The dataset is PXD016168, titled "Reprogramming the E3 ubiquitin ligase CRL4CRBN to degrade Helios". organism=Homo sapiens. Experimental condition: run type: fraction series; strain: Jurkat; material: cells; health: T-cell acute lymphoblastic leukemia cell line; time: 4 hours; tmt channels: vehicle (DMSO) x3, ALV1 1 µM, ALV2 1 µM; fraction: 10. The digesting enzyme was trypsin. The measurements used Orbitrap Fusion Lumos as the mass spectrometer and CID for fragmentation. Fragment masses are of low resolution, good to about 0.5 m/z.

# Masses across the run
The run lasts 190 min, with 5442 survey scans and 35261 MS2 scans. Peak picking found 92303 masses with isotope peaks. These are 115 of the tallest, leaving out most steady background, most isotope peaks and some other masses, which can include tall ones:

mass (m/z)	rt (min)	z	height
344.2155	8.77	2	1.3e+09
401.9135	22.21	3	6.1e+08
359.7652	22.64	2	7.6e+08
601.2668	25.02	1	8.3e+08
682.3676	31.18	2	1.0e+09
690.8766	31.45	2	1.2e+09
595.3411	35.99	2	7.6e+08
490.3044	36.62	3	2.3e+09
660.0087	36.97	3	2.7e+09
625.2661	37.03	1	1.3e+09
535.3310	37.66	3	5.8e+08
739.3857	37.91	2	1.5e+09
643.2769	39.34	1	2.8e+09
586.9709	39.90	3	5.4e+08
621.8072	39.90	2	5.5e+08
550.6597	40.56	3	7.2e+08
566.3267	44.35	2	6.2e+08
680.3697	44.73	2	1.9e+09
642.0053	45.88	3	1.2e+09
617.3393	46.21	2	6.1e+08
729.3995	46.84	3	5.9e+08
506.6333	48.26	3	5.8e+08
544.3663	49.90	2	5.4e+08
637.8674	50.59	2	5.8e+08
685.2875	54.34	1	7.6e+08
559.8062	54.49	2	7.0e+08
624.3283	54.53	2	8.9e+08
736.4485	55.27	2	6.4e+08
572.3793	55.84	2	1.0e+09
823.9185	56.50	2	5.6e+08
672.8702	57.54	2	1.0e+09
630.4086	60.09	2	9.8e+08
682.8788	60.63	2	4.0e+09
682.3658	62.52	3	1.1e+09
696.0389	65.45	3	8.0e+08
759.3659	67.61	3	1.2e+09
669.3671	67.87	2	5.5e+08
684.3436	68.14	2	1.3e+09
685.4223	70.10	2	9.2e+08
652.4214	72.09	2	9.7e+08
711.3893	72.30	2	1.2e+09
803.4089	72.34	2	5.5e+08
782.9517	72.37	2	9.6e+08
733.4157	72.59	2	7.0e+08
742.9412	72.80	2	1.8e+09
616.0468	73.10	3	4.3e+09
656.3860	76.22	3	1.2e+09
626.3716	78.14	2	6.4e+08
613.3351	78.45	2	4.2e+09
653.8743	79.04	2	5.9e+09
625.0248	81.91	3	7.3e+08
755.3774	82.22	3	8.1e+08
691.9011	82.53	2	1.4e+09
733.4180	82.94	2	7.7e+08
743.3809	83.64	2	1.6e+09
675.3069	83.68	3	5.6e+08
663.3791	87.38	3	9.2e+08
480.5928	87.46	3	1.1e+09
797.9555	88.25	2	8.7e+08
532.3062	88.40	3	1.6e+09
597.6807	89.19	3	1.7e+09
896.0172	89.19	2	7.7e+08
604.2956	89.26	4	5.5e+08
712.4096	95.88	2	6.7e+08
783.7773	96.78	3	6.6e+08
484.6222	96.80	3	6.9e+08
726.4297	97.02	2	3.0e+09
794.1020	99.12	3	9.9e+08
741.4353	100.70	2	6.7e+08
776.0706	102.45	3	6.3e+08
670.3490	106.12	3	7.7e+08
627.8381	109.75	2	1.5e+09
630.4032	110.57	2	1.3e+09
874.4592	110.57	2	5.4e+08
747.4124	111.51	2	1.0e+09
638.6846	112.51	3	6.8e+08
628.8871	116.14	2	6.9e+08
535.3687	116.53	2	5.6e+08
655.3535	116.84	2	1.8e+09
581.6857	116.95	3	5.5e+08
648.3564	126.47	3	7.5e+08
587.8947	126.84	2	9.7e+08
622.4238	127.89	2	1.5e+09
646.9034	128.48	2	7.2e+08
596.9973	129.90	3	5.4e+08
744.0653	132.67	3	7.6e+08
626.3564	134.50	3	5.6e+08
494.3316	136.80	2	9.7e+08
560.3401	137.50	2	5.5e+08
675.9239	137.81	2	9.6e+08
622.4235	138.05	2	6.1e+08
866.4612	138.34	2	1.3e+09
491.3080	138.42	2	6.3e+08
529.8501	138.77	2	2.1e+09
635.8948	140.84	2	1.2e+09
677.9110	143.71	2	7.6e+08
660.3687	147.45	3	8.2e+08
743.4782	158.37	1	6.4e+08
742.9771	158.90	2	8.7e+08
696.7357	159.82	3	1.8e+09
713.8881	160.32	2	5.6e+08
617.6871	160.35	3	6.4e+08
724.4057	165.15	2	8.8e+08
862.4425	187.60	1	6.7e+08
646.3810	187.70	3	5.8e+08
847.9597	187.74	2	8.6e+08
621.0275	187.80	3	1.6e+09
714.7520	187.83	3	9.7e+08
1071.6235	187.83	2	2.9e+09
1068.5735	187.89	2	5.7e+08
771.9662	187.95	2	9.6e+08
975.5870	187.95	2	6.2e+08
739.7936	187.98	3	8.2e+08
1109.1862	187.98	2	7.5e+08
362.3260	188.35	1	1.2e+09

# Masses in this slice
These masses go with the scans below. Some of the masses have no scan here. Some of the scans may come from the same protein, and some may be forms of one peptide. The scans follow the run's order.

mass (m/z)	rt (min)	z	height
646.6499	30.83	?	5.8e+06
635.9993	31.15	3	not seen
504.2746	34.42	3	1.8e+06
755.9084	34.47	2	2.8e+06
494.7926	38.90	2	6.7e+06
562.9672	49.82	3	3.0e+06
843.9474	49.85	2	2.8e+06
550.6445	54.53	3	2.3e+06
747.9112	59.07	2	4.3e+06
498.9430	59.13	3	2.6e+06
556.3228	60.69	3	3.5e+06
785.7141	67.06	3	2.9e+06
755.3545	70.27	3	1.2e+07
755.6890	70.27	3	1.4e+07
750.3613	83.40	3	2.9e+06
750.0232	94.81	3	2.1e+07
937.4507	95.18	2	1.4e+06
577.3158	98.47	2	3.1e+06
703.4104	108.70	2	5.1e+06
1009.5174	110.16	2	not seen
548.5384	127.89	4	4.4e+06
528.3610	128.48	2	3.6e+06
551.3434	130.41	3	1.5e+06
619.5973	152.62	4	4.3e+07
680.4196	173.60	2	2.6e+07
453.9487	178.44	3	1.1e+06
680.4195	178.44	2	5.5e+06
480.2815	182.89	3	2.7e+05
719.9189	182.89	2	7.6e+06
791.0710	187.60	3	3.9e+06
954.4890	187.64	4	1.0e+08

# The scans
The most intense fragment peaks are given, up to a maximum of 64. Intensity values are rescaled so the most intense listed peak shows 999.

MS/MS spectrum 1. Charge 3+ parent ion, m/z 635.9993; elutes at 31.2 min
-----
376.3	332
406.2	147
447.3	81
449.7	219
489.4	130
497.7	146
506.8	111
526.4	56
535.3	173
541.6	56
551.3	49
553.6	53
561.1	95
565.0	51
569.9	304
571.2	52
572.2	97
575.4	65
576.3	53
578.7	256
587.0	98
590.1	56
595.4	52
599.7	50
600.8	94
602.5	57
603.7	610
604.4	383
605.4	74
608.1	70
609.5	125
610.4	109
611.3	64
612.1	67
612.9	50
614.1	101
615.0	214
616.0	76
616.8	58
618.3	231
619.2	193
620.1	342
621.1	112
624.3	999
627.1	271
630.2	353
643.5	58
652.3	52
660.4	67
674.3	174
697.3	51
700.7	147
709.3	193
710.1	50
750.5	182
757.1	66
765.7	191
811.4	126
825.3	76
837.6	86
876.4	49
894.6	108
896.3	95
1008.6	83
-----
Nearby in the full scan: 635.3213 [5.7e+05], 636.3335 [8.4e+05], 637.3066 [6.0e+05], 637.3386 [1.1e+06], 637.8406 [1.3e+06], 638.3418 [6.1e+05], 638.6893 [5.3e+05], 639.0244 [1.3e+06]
Call: (tmt)-QNSDHSNGSFNLK(tmt) (prob. 99%)
Protein: Transcription initiation factor IIE subunit beta (GTF2E2, P29084)
Labelled peaks: 376.3 (y1), 489.4 (y2), 750.5 (y4), 837.6 (y5), 894.6 (y6), 1008.6 (y7), 811.4 (b5), 406.2 (b5^2), 449.7 (b6^2), 506.8 (b7^2), 535.3 (b8^2), 578.7 (b9^2), 652.3 (b10^2), 497.7 (b7-H2O^2), 569.9 (b9-H2O^2), 674.3 (b4 or y10^2), 630.2 (precursor-H2O^3)

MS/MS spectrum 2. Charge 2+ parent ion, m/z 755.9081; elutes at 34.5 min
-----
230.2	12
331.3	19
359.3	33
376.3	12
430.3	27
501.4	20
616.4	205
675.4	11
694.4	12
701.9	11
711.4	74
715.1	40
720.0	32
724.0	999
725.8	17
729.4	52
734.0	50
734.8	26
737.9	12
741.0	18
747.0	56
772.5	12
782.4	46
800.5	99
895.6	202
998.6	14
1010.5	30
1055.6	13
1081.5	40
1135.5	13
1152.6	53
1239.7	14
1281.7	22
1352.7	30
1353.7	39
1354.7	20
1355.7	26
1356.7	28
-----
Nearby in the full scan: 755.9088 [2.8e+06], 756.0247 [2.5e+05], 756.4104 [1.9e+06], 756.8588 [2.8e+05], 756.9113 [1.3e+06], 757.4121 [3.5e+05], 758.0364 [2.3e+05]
Call: (tmt)-EAADLAPTGPSPR (prob. 90%)
Labelled peaks: 895.6 (y9), 1010.5 (y10), 1081.5 (y11), 430.3 (b2), 501.4 (b3), 616.4 (b4), 729.4 (b5), 800.5 (b6), 998.6 (b8), 1055.6 (b9), 1239.7 (b11), 331.3 (a1), 747.0 (precursor-H2O^2)

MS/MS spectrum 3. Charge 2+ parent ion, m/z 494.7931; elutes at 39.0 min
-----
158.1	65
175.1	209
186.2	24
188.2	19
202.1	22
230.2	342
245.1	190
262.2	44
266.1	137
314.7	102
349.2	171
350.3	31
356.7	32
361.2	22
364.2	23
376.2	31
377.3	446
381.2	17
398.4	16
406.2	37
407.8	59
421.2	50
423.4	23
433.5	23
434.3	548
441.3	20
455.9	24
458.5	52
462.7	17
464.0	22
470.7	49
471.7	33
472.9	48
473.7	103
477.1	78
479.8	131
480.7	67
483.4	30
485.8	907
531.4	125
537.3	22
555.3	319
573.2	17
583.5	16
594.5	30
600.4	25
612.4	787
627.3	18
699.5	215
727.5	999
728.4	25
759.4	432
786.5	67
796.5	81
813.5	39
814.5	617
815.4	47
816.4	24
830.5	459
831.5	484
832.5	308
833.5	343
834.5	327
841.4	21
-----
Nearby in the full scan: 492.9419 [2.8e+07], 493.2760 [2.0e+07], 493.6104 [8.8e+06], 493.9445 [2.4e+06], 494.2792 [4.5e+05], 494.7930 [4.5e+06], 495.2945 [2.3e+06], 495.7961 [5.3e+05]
Call: (tmt)-FGPPVSR (prob. 99%)
Protein: EKC/KEOPS complex subunit LAGE3 (LAGE3, Q14657)
Labelled peaks: 175.1 (y1), 262.2 (y2), 361.2 (y3), 555.3 (y5), 612.4 (y6), 377.3 (b1), 434.3 (b2), 531.4 (b3), 727.5 (b5), 814.5 (b6), 158.1 (y1-NH3), 245.1 (y2-NH3), 441.3 (y4-NH3), 537.3 (y5-H2O), 796.5 (b6-H2O), 349.2 (a1), 406.2 (a2), 600.4 (a4), 699.5 (a5), 786.5 (a6), 485.8 (precursor-H2O^2), 728.4 (b5 iso1), 815.4 (b6 iso1)

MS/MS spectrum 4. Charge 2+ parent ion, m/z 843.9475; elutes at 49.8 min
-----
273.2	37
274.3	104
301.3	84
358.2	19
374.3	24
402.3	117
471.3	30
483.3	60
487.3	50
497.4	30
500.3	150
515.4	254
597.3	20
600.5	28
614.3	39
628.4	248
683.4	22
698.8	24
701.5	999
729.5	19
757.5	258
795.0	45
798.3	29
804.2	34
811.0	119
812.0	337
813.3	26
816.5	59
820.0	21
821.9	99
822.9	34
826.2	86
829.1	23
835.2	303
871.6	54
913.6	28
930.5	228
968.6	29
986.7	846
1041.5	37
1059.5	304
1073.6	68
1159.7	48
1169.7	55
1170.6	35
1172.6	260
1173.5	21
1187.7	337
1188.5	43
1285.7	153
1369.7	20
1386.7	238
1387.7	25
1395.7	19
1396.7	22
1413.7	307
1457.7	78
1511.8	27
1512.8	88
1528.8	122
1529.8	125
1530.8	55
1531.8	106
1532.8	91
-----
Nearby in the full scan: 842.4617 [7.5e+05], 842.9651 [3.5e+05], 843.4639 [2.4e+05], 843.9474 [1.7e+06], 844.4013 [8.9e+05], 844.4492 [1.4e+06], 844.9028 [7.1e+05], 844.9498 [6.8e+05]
Call: (tmt)-ATLIENDSNPEVR (prob. 99%)
Protein: Condensin complex subunit 3 (NCAPG, Q9BPX3)
Labelled peaks: 274.3 (y2), 500.3 (y4), 614.3 (y5), 701.5 (y6), 816.5 (y7), 930.5 (y8), 1059.5 (y9), 1172.6 (y10), 1285.7 (y11), 1386.7 (y12), 301.3 (b1), 402.3 (b2), 515.4 (b3), 628.4 (b4), 757.5 (b5), 871.6 (b6), 986.7 (b7), 1073.6 (b8), 1187.7 (b9), 1413.7 (b11), 1512.8 (b12), 483.3 (y4-NH3), 597.3 (y5-NH3), 683.4 (y6-H2O), 798.3 (y7-H2O), 913.6 (y8-NH3), 1041.5 (y9-H2O), 1369.7 (y12-NH3), 497.4 (b3-H2O), 968.6 (b7-H2O), 1169.7 (b9-H2O), 1395.7 (b11-H2O), 1396.7 (b11-NH3), 273.2 (a1), 374.3 (a2), 487.3 (a3), 600.5 (a4), 729.5 (a5), 1159.7 (a9), 835.2 (precursor-H2O^2), 1173.5 (y10 iso1), 1188.5 (b9 iso1), 1387.7 (y12 iso1)

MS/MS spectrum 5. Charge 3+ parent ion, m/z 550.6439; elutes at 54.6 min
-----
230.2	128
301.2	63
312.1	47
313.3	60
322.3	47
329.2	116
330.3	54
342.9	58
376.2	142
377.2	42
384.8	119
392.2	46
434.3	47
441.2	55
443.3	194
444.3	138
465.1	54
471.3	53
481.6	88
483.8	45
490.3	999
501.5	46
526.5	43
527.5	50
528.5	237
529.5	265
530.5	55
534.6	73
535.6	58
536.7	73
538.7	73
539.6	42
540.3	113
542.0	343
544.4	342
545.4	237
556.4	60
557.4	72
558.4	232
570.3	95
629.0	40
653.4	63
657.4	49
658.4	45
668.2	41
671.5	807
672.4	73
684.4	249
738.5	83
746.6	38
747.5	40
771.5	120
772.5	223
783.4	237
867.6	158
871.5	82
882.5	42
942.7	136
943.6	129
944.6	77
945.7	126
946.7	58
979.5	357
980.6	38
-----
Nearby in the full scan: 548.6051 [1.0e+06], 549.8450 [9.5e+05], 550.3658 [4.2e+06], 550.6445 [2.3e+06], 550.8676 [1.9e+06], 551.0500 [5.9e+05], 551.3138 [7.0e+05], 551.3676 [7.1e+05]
Call: (tmt)-IQSIPVVNEEHR (prob. 99%)
Protein: Condensin complex subunit 3 (NCAPG, Q9BPX3)
Labelled peaks: 312.1 (y2), 441.2 (y3), 570.3 (y4), 684.4 (y5), 783.4 (y6), 392.2 (y6^2), 882.5 (y7), 979.5 (y8), 490.3 (y8^2), 471.3 (b2), 558.4 (b3), 671.5 (b4), 384.8 (b5^2), 867.6 (b6), 434.3 (b6^2), 738.5 (b11^2), 540.3 (b3-H2O), 653.4 (b4-H2O), 443.3 (a2), 672.4 (b4 iso1), 980.6 (y8 iso1)

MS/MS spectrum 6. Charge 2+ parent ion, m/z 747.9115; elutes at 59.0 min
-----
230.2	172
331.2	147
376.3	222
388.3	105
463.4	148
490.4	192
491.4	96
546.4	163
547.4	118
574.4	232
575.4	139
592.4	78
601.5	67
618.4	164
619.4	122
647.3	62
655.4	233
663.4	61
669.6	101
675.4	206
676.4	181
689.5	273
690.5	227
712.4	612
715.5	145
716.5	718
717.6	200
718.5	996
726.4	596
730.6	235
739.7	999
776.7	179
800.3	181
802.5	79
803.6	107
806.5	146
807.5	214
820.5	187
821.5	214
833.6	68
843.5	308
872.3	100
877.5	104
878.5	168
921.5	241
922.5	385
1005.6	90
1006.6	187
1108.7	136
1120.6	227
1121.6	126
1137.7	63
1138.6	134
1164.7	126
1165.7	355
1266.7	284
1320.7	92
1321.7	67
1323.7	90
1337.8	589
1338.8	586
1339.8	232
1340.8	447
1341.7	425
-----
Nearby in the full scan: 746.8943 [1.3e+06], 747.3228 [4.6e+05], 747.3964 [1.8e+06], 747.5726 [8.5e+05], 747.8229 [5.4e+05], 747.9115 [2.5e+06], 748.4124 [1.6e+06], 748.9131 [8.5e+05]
Call: (tmt)-TGWTMAQNK(tmt) (prob. 99%)
Protein: KAT8 regulatory NSL complex subunit 3 (KANSL3, Q9P2N6)
Labelled peaks: 376.3 (y1), 490.4 (y2), 618.4 (y3), 689.5 (y4), 820.5 (y5), 921.5 (y6), 1164.7 (y8), 331.2 (b1), 388.3 (b2), 574.4 (b3), 675.4 (b4), 806.5 (b5), 877.5 (b6), 1005.6 (b7), 601.5 (y3-NH3), 802.5 (y5-H2O), 546.4 (a3), 647.3 (a4)

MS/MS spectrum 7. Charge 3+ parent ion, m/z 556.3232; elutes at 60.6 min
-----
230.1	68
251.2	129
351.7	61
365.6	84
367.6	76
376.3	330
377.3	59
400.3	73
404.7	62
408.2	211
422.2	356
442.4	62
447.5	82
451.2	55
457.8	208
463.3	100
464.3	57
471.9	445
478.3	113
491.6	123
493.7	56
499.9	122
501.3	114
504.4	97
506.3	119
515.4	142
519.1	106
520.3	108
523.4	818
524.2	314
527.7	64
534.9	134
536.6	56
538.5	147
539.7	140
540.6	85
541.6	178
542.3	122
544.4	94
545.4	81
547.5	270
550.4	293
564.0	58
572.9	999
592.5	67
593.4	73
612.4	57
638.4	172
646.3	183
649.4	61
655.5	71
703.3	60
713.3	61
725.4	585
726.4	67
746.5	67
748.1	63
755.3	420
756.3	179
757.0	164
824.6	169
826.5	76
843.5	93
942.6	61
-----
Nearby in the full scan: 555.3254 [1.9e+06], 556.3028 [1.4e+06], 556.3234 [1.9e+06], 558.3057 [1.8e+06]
Call: (tmt)-RDQTLVSDFK(tmt) (prob. 99%)
Protein: tRNA N(3)-cytidine methyltransferase METTL6 (METTL6, Q8TCB7)
Labelled peaks: 376.3 (y1), 523.4 (y2), 638.4 (y3), 725.4 (y4), 824.6 (y5), 501.3 (b2), 251.2 (b2^2), 843.5 (b5), 422.2 (b5^2), 942.6 (b6), 471.9 (b6^2), 515.4 (b7^2), 572.9 (b8^2), 646.3 (b9^2), 612.4 (b3-NH3), 713.3 (b4-NH3), 826.5 (b5-NH3), 564.0 (b8-H2O^2), 506.3 (y2-NH3 or b7-H2O^2), 550.4 (precursor-H2O^3), 377.3 (y1 iso1), 524.2 (y2 iso1), 726.4 (y4 iso1)

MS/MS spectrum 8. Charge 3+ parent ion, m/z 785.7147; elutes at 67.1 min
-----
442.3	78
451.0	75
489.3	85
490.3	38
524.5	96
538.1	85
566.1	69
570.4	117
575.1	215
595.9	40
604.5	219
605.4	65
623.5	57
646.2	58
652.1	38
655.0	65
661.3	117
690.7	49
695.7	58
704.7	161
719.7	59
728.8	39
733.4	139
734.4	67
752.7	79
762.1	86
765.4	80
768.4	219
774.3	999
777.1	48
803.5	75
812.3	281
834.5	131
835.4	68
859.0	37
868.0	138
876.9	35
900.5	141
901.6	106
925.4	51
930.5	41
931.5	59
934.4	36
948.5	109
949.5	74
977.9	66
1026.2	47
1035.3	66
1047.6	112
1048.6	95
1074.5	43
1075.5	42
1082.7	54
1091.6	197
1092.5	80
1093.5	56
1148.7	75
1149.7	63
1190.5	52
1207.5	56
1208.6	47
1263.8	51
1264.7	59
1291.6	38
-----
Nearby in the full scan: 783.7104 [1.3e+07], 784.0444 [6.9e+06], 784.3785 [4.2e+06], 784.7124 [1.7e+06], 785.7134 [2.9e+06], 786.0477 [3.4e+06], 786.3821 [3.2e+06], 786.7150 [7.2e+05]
Call: (tmt)-IVQSQDFTDGSNTEDSNLR (prob. 99%)
Protein: Early estrogen-induced gene 1 protein (EEIG1, Q5T9C2)
Labelled peaks: 489.3 (y4), 733.4 (y6), 834.5 (y7), 948.5 (y8), 1207.5 (y11), 655.0 (y12^2), 442.3 (b2), 570.4 (b3), 900.5 (b6), 1047.6 (b7), 524.5 (b7^2), 1148.7 (b8), 575.1 (b8^2), 1263.8 (b9), 661.3 (b10^2), 704.7 (b11^2), 812.3 (b13^2), 930.5 (y8-H2O), 931.5 (y8-NH3), 1074.5 (y10-H2O), 1190.5 (y11-NH3), 1291.6 (y12-NH3), 604.5 (y11^2 or y5), 490.3 (y4 iso1), 734.4 (y6 iso1), 835.4 (y7 iso1), 949.5 (y8 iso1), 1048.6 (b7 iso1), 1149.7 (b8 iso1), 1208.6 (y11 iso1)

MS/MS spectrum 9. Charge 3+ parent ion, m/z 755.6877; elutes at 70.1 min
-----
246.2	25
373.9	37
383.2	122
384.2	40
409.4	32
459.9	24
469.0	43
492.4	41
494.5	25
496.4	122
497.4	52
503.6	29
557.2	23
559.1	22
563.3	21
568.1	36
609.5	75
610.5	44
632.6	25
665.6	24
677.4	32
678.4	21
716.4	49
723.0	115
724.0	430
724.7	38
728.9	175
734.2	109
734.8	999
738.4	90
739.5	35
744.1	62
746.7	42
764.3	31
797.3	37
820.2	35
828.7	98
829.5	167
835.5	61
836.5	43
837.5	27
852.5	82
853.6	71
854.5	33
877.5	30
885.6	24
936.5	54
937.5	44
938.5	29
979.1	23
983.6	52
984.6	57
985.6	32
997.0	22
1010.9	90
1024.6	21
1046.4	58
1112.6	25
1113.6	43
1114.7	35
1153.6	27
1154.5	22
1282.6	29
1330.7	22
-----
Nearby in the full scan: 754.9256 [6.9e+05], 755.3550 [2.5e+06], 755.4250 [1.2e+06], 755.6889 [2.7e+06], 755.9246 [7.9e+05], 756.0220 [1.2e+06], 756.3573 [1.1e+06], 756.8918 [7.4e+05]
Call: (tmt)-M(ox)DAN(deam)SATSEEMNEIIHAR (prob. 75%) or (tmt)-M(ox)DANSATSEEMN(deam)EIIHAR (prob. 10%) or something else (prob. 15%)
Protein: Origin recognition complex subunit 3 (ORC3, Q9UBD5)
Labelled peaks under the best match: 246.2 (y2), 383.2 (y3), 496.4 (y4), 609.5 (y5), 738.4 (y6), 852.5 (y7), 983.6 (y8), 1112.6 (y9), 563.3 (b3), 1024.6 (b8), 1153.6 (b9), 1282.6 (b10), 764.3 (b12^2), 828.7 (b13^2), 885.6 (b14^2), 1010.9 (b16^2), 835.5 (y7-NH3), 384.2 (y3 iso1), 497.4 (y4 iso1), 739.5 (y6 iso1), 1154.5 (b9 iso1)

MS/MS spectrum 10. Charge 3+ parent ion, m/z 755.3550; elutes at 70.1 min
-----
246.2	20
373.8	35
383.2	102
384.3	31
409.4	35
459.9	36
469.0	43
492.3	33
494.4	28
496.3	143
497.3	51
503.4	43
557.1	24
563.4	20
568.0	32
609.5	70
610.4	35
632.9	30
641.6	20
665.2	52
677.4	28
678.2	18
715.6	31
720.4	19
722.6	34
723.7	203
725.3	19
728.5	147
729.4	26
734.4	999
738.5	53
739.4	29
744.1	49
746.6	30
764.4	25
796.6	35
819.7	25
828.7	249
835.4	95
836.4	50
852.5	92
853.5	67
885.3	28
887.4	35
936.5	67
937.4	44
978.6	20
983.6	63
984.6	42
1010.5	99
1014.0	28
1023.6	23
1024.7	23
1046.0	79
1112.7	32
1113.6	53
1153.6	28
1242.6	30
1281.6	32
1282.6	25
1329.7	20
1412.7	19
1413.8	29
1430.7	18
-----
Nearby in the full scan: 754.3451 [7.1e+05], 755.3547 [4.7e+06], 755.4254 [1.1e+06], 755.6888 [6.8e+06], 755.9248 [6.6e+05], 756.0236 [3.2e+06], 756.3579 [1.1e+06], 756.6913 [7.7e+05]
Call: (tmt)-M(ox)DANSATSEEMNEIIHAR (prob. 99%)
Protein: Origin recognition complex subunit 3 (ORC3, Q9UBD5)
Labelled peaks: 246.2 (y2), 383.2 (y3), 496.3 (y4), 609.5 (y5), 738.5 (y6), 852.5 (y7), 983.6 (y8), 1112.7 (y9), 557.1 (y9^2), 715.6 (y12^2), 492.3 (b2), 563.4 (b3), 677.4 (b4), 764.4 (b5), 835.4 (b6), 936.5 (b7), 1023.6 (b8), 1281.6 (b10), 1412.7 (b11), 828.7 (b13^2), 384.3 (y3 iso1), 497.3 (y4 iso1), 610.4 (y5 iso1), 739.4 (y6 iso1), 836.4 (b6 iso1), 937.4 (b7 iso1), 984.6 (y8 iso1), 1282.6 (b10 iso1)

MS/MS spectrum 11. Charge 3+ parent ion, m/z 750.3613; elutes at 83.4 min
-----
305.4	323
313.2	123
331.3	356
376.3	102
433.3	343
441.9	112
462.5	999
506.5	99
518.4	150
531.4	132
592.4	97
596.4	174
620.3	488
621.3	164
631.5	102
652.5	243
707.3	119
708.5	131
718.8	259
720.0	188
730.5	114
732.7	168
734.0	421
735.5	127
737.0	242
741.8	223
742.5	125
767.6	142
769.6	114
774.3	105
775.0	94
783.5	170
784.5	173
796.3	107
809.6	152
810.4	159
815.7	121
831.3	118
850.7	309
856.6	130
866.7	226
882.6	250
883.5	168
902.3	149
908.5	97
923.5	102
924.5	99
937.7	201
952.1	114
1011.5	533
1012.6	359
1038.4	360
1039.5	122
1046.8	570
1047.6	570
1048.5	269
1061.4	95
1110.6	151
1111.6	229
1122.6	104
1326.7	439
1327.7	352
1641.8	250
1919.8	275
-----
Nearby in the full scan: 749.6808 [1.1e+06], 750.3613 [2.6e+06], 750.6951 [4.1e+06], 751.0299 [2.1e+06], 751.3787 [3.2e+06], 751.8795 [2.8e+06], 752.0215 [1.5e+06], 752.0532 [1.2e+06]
Call: (tmt)-FNEYVEVTDAQDYDRR (prob. 99%)
Protein: Phosphatase and actin regulator 4 (PHACTR4, Q8IZ21)
Labelled peaks: 331.3 (y2), 305.4 (y4^2), 923.5 (y7), 462.5 (y7^2), 1038.4 (y8), 734.0 (y12^2), 815.7 (y13^2), 620.3 (b3), 783.5 (b4), 882.6 (b5), 441.9 (b5^2), 1011.5 (b6), 506.5 (b6^2), 1110.6 (b7), 1326.7 (b9), 902.3 (b13^2), 313.2 (y2-H2O), 707.3 (y5-NH3), 621.3 (b3 iso1), 883.5 (b5 iso1), 1012.6 (b6 iso1), 1039.5 (y8 iso1), 1327.7 (b9 iso1)

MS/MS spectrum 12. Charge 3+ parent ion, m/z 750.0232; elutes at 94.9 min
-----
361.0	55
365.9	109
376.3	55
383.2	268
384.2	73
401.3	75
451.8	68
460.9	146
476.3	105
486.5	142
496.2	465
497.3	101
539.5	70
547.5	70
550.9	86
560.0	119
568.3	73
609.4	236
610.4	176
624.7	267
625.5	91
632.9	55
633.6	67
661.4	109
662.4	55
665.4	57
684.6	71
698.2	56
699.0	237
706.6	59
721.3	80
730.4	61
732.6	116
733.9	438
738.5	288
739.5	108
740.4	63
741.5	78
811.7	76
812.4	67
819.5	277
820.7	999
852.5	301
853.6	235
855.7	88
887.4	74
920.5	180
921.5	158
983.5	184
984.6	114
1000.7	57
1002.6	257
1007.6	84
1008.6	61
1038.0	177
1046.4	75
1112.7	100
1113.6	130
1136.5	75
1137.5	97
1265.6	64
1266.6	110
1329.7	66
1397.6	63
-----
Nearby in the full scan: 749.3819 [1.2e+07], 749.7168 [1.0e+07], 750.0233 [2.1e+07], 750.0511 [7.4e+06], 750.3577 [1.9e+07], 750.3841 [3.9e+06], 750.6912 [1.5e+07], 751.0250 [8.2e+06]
Relative to scan 10, the neutral mass is about 16.00 Da lighter. The peaks in common include that scan's y3, y4, y5, y6, y7, y8 and y9. Shifted by that mass: scan 10's b2 to 476.3, b3 to 547.5, b4 to 661.4, b6 to 819.5, b7 to 920.5.
Call: (tmt)-MDANSATSEEMNEIIHAR (prob. 99%)
Protein: Origin recognition complex subunit 3 (ORC3, Q9UBD5)
Labelled peaks: 383.2 (y3), 496.2 (y4), 609.4 (y5), 738.5 (y6), 852.5 (y7), 983.5 (y8), 1112.7 (y9), 476.3 (b2), 547.5 (b3), 661.4 (b4), 819.5 (b6), 920.5 (b7), 460.9 (b7^2), 1007.6 (b8), 1136.5 (b9), 1265.6 (b10), 699.0 (b11^2), 820.7 (b13^2), 730.4 (b5-H2O), 560.0 (b9-H2O^2), 384.2 (y3 iso1), 497.3 (y4 iso1), 662.4 (b4 iso1), 739.5 (y6 iso1), 984.6 (y8 iso1), 1008.6 (b8 iso1)

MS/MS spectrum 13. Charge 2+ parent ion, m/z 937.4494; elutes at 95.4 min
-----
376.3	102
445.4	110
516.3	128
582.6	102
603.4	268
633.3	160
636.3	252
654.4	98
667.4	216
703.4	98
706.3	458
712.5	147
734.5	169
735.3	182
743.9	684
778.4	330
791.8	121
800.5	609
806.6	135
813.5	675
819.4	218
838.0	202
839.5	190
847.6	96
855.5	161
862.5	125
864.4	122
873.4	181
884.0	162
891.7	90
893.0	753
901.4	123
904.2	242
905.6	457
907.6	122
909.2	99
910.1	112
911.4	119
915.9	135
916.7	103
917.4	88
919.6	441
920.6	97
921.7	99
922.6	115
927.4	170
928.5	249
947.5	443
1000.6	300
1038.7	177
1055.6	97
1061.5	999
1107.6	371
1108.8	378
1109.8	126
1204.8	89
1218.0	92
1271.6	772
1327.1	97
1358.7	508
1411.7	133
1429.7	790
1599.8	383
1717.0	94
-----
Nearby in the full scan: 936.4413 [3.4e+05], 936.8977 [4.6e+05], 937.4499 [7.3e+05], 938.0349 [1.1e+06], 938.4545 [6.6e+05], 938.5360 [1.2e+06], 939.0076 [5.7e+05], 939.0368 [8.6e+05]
Call: (tmt)-C(cam)DQDAQNPLSAGLQGA (prob. 99%)
Protein: Dynactin subunit 2 (DCTN2, Q13561)
Labelled peaks: 445.4 (y5), 516.3 (y6), 603.4 (y7), 813.5 (y9), 927.4 (y10), 1055.6 (y11), 633.3 (b3), 819.4 (b5), 947.5 (b6), 1061.5 (b7), 1271.6 (b9), 1358.7 (b10), 1429.7 (b11), 1599.8 (b13), 1411.7 (b11-H2O), 928.5 (precursor-H2O^2)

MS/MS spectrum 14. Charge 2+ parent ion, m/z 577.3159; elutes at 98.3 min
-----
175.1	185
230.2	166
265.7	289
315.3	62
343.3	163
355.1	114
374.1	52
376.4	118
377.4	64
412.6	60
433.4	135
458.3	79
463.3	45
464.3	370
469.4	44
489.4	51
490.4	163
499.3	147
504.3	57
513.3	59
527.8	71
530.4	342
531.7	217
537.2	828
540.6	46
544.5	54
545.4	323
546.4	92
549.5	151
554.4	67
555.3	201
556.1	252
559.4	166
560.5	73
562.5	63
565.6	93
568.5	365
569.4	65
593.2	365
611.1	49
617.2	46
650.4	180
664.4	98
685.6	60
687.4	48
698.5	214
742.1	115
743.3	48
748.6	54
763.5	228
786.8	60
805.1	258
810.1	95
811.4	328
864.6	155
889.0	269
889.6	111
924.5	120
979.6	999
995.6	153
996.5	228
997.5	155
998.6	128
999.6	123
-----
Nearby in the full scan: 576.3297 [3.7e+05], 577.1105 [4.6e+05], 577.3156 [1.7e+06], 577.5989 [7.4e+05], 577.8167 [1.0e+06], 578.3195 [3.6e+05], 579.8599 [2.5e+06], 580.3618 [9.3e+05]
Call: (tmt)-LFC(cam)LTDR (prob. 99%)
Protein: E3 ubiquitin-protein ligase TRIM62 (TRIM62, Q9BVG3)
Labelled peaks: 175.1 (y1), 504.3 (y4), 664.4 (y5), 811.4 (y6), 343.3 (b1), 490.4 (b2), 650.4 (b3), 763.5 (b4), 864.6 (b5), 979.6 (b6), 374.1 (y3-NH3), 315.3 (a1), 568.5 (precursor-H2O^2)

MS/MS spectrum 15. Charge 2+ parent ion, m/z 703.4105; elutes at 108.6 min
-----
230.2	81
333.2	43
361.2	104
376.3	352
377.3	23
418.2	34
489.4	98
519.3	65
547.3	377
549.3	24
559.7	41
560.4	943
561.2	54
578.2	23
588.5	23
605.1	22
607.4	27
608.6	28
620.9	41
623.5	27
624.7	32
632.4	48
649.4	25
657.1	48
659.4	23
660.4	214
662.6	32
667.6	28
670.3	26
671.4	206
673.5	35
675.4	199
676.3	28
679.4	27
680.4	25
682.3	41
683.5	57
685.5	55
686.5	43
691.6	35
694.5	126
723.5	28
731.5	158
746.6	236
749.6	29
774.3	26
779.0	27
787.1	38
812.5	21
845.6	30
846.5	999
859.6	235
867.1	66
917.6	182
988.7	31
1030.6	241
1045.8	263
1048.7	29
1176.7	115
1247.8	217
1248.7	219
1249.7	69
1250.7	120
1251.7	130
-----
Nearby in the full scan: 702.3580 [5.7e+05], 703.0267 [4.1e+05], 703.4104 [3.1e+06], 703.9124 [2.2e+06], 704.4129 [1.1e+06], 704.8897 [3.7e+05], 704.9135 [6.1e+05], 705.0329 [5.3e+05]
Call: (tmt)-MGEIADAIK(tmt) (prob. 99%)
Protein: Tetratricopeptide repeat protein 21B (TTC21B, Q7Z4L5)
Labelled peaks: 376.3 (y1), 489.4 (y2), 560.4 (y3), 675.4 (y4), 746.6 (y5), 859.6 (y6), 988.7 (y7), 1045.8 (y8), 361.2 (b1), 418.2 (b2), 547.3 (b3), 660.4 (b4), 731.5 (b5), 846.5 (b6), 917.6 (b7), 1030.6 (b8), 333.2 (a1), 519.3 (a3), 632.4 (a4), 694.5 (precursor-H2O^2), 377.3 (y1 iso1), 561.2 (y3 iso1), 676.3 (y4 iso1)

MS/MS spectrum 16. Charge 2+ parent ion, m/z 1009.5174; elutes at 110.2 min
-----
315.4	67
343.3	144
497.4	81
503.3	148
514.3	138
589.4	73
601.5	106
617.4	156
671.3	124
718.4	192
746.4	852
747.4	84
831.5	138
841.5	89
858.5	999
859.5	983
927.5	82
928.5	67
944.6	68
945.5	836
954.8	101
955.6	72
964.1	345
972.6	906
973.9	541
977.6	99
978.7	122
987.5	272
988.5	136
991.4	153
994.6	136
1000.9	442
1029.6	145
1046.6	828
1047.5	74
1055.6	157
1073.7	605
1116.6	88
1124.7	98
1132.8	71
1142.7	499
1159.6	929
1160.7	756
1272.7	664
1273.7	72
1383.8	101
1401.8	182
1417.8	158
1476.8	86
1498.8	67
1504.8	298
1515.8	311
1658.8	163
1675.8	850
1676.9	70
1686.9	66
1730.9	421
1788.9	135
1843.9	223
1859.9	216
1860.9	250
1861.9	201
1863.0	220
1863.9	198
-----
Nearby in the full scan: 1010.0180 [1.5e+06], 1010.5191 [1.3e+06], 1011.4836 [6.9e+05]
Call: (tmt)-IC(cam)NEILTSPC(cam)SPEIR (prob. 99%)
Protein: Condensin complex subunit 3 (NCAPG, Q9BPX3)
Labelled peaks: 514.3 (y4), 601.5 (y5), 858.5 (y7), 945.5 (y8), 1046.6 (y9), 1159.6 (y10), 1272.7 (y11), 1401.8 (y12), 1515.8 (y13), 1675.8 (y14), 343.3 (b1), 503.3 (b2), 617.4 (b3), 746.4 (b4), 972.6 (b6), 1073.7 (b7), 1417.8 (b10), 1504.8 (b11), 1730.9 (b13), 1843.9 (b14), 497.4 (y4-NH3), 927.5 (y8-H2O), 1029.6 (y9-NH3), 1383.8 (y12-H2O), 1498.8 (y13-NH3), 1658.8 (y14-NH3), 1055.6 (b7-H2O), 1142.7 (b8-H2O), 315.4 (a1), 589.4 (a3), 718.4 (a4), 831.5 (a5), 944.6 (a6), 1132.8 (a8), 1476.8 (a11), 841.5 (b5-H2O or y7-NH3), 1000.9 (precursor-H2O^2), 747.4 (b4 iso1), 1047.5 (y9 iso1), 1273.7 (y11 iso1), 1676.9 (y14 iso1)

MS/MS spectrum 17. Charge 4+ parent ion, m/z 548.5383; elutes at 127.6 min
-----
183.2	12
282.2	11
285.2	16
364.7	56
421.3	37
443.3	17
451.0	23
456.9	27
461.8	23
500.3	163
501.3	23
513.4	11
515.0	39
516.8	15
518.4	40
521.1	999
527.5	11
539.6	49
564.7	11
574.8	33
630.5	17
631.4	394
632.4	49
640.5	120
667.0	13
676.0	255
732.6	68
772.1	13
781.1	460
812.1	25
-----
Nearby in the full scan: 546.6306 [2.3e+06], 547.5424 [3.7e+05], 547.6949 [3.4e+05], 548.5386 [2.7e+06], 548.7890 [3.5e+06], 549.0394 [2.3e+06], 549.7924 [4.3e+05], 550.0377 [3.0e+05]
Call: (tmt)-NVGMPIAMLLHTDGAHER (prob. 99%)
Protein: Bifunctional methylenetetrahydrofolate dehydrogenase/cyclohydrolase, mitochondrial (MTHFD2, P13995)
Labelled peaks: 461.8 (y8^2), 518.4 (y9^2), 574.8 (y10^2), 640.5 (y11^2), 676.0 (y12^2), 451.0 (y12^3), 732.6 (y13^2), 781.1 (y14^2), 521.1 (y14^3), 500.3 (b3), 631.4 (b4), 812.1 (b13^2), 501.3 (b3 iso1), 632.4 (b4 iso1)

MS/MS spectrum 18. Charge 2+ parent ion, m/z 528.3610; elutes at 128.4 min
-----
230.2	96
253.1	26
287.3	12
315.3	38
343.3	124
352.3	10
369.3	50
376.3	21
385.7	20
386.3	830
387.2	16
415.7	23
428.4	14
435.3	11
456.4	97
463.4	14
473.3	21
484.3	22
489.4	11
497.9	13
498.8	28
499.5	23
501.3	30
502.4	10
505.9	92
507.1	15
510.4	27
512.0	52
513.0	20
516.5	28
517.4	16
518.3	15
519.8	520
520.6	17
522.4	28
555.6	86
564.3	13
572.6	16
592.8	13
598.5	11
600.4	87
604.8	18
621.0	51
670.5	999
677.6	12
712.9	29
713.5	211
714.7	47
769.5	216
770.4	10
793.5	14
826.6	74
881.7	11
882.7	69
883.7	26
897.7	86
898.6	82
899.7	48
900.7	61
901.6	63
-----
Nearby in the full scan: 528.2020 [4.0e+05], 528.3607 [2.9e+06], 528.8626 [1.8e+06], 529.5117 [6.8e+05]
Call: (tmt)-LLVNIVR (prob. 95%)
Protein: Coiled-coil and C2 domain-containing protein 2A (CC2D2A, Q9P2K1)
Labelled peaks: 501.3 (y4), 600.4 (y5), 713.5 (y6), 343.3 (b1), 456.4 (b2), 555.6 (b3), 369.3 (y3-H2O), 484.3 (y4-NH3), 315.3 (a1), 519.8 (precursor-H2O^2), 502.4 (y4 iso1), 714.7 (y6 iso1)

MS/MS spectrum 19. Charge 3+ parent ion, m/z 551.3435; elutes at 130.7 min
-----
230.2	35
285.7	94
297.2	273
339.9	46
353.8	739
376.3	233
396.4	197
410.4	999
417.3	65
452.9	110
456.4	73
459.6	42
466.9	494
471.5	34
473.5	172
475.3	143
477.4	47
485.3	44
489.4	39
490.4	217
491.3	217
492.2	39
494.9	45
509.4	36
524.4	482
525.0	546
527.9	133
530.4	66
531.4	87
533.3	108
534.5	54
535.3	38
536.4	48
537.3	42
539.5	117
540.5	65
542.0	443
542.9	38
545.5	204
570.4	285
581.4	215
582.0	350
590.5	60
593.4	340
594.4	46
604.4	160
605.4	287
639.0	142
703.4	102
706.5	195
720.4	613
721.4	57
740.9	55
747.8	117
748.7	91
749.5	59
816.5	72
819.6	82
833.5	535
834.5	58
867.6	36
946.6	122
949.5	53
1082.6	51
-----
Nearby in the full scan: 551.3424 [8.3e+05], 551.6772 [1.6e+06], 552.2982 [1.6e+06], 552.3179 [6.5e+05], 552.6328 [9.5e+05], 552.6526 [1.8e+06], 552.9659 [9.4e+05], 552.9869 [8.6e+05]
Call: (tmt)-LLHIIIDDNK(tmt) (prob. 99%)
Protein: Condensin complex subunit 3 (NCAPG, Q9BPX3)
Labelled peaks: 376.3 (y1), 490.4 (y2), 605.4 (y3), 720.4 (y4), 833.5 (y5), 417.3 (y5^2), 946.6 (y6), 530.4 (y7^2), 456.4 (b2), 593.4 (b3), 297.2 (b3^2), 706.5 (b4), 353.8 (b4^2), 819.6 (b5), 410.4 (b5^2), 466.9 (b6^2), 524.4 (b7^2), 582.0 (b8^2), 639.0 (b9^2), 703.4 (y4-NH3), 816.5 (y5-NH3), 545.5 (precursor-H2O^3), 594.4 (b3 iso1), 721.4 (y4 iso1), 834.5 (y5 iso1)

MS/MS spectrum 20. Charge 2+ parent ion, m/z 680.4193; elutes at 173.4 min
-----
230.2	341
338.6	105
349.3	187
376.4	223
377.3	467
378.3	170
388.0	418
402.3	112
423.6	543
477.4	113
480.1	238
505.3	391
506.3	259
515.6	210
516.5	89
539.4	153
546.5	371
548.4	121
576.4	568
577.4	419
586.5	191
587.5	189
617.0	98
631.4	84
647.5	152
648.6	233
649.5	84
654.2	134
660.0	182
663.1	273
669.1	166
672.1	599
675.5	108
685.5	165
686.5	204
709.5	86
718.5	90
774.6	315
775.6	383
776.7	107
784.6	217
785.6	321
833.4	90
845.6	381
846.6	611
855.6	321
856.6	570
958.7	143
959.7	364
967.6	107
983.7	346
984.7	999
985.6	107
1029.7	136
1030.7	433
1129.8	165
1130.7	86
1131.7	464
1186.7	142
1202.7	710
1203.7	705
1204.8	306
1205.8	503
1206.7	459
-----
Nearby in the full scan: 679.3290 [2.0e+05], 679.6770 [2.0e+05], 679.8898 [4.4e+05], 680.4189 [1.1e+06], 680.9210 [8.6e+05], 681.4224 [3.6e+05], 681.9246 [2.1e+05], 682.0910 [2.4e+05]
Call: (tmt)-FQAVVALAVGR (prob. 99%)
Protein: Condensin complex subunit 1 (NCAPD2, Q15021)
Labelled peaks: 402.3 (y4), 586.5 (y6), 685.5 (y7), 784.6 (y8), 855.6 (y9), 983.7 (y10), 377.3 (b1), 505.3 (b2), 576.4 (b3), 675.5 (b4), 774.6 (b5), 845.6 (b6), 958.7 (b7), 1029.7 (b8), 349.3 (a1), 477.4 (a2), 548.4 (a3), 647.5 (a4), 378.3 (b1 iso1)

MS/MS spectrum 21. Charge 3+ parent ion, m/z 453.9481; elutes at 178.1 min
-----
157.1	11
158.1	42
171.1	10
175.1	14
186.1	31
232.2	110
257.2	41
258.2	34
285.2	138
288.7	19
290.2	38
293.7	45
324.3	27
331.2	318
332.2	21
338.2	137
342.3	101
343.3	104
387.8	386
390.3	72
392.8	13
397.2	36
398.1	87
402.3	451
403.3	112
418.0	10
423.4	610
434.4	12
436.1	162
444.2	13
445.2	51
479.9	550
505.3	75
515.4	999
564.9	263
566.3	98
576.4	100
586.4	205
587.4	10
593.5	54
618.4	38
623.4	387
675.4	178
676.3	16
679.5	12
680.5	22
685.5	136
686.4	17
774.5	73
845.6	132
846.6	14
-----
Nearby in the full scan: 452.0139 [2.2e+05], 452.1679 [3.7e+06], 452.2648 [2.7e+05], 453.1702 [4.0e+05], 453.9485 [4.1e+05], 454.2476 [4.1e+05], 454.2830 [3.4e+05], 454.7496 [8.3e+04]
Same neutral mass as scan 20, at another charge, but 5 min later. Recurring here: scan 20's b2, b3, b4, b5, b6, y4, y6 and y7.
Call: (tmt)-FQAVVALAVGR (prob. 99%)
Protein: Condensin complex subunit 1 (NCAPD2, Q15021)
Labelled peaks: 232.2 (y2), 331.2 (y3), 402.3 (y4), 586.4 (y6), 293.7 (y6^2), 685.5 (y7), 343.3 (y7^2), 505.3 (b2), 576.4 (b3), 675.4 (b4), 338.2 (b4^2), 774.5 (b5), 387.8 (b5^2), 845.6 (b6), 423.4 (b6^2), 479.9 (b7^2), 564.9 (b9^2), 593.5 (b10^2), 158.1 (y1-NH3), 515.4 (y5 or b8^2), 403.3 (y4 iso1), 587.4 (y6 iso1), 676.3 (b4 iso1), 686.4 (y7 iso1), 846.6 (b6 iso1)

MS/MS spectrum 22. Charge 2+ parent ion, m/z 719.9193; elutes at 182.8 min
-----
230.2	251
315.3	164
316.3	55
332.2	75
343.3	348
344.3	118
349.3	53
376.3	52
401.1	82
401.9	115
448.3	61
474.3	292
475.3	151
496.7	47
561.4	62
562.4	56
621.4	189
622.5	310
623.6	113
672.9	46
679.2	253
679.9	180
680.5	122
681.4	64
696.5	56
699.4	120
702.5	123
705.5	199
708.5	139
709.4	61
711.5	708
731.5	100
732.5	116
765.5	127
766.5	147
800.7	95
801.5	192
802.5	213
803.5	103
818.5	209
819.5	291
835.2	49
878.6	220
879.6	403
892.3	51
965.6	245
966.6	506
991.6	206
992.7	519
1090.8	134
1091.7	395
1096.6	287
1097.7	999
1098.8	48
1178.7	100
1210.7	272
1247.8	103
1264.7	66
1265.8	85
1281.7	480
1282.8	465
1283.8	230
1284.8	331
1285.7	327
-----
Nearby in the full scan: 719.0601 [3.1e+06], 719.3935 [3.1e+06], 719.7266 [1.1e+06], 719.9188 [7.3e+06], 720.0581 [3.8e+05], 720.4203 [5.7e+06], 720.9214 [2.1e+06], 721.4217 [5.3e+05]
Call: (tmt)-LMFSGLLVSSR (prob. 99%)
Protein: Condensin complex subunit 3 (NCAPG, Q9BPX3)
Labelled peaks: 349.3 (y3), 448.3 (y4), 561.4 (y5), 731.5 (y7), 818.5 (y8), 965.6 (y9), 1096.6 (y10), 343.3 (b1), 474.3 (b2), 621.4 (b3), 708.5 (b4), 765.5 (b5), 878.6 (b6), 991.6 (b7), 1090.8 (b8), 1264.7 (b10), 332.2 (y3-NH3), 801.5 (y8-NH3), 315.3 (a1), 680.5 (a4), 709.4 (b4 iso1)

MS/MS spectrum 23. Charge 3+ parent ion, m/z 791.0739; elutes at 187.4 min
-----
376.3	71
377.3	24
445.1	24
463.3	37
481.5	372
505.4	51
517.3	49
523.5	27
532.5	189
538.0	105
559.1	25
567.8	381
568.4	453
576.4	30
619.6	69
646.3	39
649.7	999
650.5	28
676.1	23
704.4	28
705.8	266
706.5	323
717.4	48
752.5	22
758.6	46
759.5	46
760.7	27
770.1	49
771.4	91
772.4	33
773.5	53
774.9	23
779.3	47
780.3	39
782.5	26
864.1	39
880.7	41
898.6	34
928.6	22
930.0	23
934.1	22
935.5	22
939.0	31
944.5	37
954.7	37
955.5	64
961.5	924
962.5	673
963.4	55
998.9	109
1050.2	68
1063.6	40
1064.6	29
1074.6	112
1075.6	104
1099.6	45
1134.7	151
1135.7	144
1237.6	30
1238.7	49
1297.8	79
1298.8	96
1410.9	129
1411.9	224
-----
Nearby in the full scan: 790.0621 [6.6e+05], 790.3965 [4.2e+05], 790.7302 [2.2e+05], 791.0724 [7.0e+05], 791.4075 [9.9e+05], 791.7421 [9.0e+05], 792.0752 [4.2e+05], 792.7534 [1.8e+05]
Call: (tmt)-VISLEYEAYLPM(ox)AENEVR (prob. 99%)
Protein: Molybdopterin synthase catalytic subunit (MOCS2, O96007)
Labelled peaks: 517.3 (y4), 717.4 (y6), 961.5 (y8), 481.5 (y8^2), 1074.6 (y9), 538.0 (y9^2), 1237.6 (y10), 771.4 (b5), 1063.6 (b7), 532.5 (b7^2), 1134.7 (b8), 567.8 (b8^2), 1297.8 (b9), 649.7 (b9^2), 1410.9 (b10), 705.8 (b10^2), 944.5 (y8-NH3), 772.4 (b5 iso1), 962.5 (y8 iso1), 1064.6 (b7 iso1)

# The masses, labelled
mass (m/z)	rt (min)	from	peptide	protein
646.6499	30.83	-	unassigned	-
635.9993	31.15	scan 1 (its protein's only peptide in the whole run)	(tmt)-QNSDHSNGSFNLK(tmt)	GTF2E2 (rests on one peptide)
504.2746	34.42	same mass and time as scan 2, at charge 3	(tmt)-EAADLAPTGPSPR	-
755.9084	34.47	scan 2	(tmt)-EAADLAPTGPSPR	-
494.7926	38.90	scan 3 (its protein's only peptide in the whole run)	(tmt)-FGPPVSR	LAGE3 (rests on one peptide)
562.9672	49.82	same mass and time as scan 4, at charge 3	(tmt)-ATLIENDSNPEVR	NCAPG
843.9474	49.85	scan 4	(tmt)-ATLIENDSNPEVR	NCAPG
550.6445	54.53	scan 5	(tmt)-IQSIPVVNEEHR	NCAPG
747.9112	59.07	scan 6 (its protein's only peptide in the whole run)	(tmt)-TGWTMAQNK(tmt)	KANSL3 (rests on one peptide)
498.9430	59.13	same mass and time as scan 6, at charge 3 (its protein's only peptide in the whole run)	(tmt)-TGWTMAQNK(tmt)	KANSL3 (rests on one peptide)
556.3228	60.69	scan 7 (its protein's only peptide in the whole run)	(tmt)-RDQTLVSDFK(tmt)	METTL6 (rests on one peptide)
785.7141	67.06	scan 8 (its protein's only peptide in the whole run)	(tmt)-IVQSQDFTDGSNTEDSNLR	EEIG1 (rests on one peptide)
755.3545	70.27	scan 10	(tmt)-M(ox)DANSATSEEMNEIIHAR	ORC3
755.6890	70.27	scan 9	(tmt)-M(ox)DAN(deam)SATSEEMNEIIHAR (uncertain)	ORC3
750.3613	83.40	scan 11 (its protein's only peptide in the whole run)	(tmt)-FNEYVEVTDAQDYDRR	PHACTR4 (rests on one peptide)
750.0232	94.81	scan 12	(tmt)-MDANSATSEEMNEIIHAR	ORC3
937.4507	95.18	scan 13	(tmt)-C(cam)DQDAQNPLSAGLQGA	DCTN2
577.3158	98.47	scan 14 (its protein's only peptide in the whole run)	(tmt)-LFC(cam)LTDR	TRIM62 (rests on one peptide)
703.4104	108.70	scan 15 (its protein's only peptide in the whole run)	(tmt)-MGEIADAIK(tmt)	TTC21B (rests on one peptide)
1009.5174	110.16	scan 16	(tmt)-IC(cam)NEILTSPC(cam)SPEIR	NCAPG
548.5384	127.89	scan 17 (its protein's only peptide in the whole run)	(tmt)-NVGMPIAMLLHTDGAHER	MTHFD2 (rests on one peptide)
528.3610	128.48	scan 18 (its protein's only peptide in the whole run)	(tmt)-LLVNIVR	CC2D2A (rests on one peptide)
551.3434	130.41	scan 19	(tmt)-LLHIIIDDNK(tmt)	NCAPG
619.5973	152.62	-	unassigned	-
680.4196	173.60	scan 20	(tmt)-FQAVVALAVGR	NCAPD2
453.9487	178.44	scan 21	(tmt)-FQAVVALAVGR	NCAPD2
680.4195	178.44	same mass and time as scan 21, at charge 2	(tmt)-FQAVVALAVGR	NCAPD2
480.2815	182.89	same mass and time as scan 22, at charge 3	(tmt)-LMFSGLLVSSR	NCAPG
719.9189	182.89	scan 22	(tmt)-LMFSGLLVSSR	NCAPG
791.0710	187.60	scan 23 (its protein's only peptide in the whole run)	(tmt)-VISLEYEAYLPM(ox)AENEVR	MOCS2 (rests on one peptide)
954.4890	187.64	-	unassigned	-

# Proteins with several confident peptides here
- Scans 4, 5, 16, 19 and 22: 5 peptides of Condensin complex subunit 3 (NCAPG, Q9BPX3). These scans cover residues 184-196, 375-386, 448-457, 718-728 and 834-848 of its 1015 residues.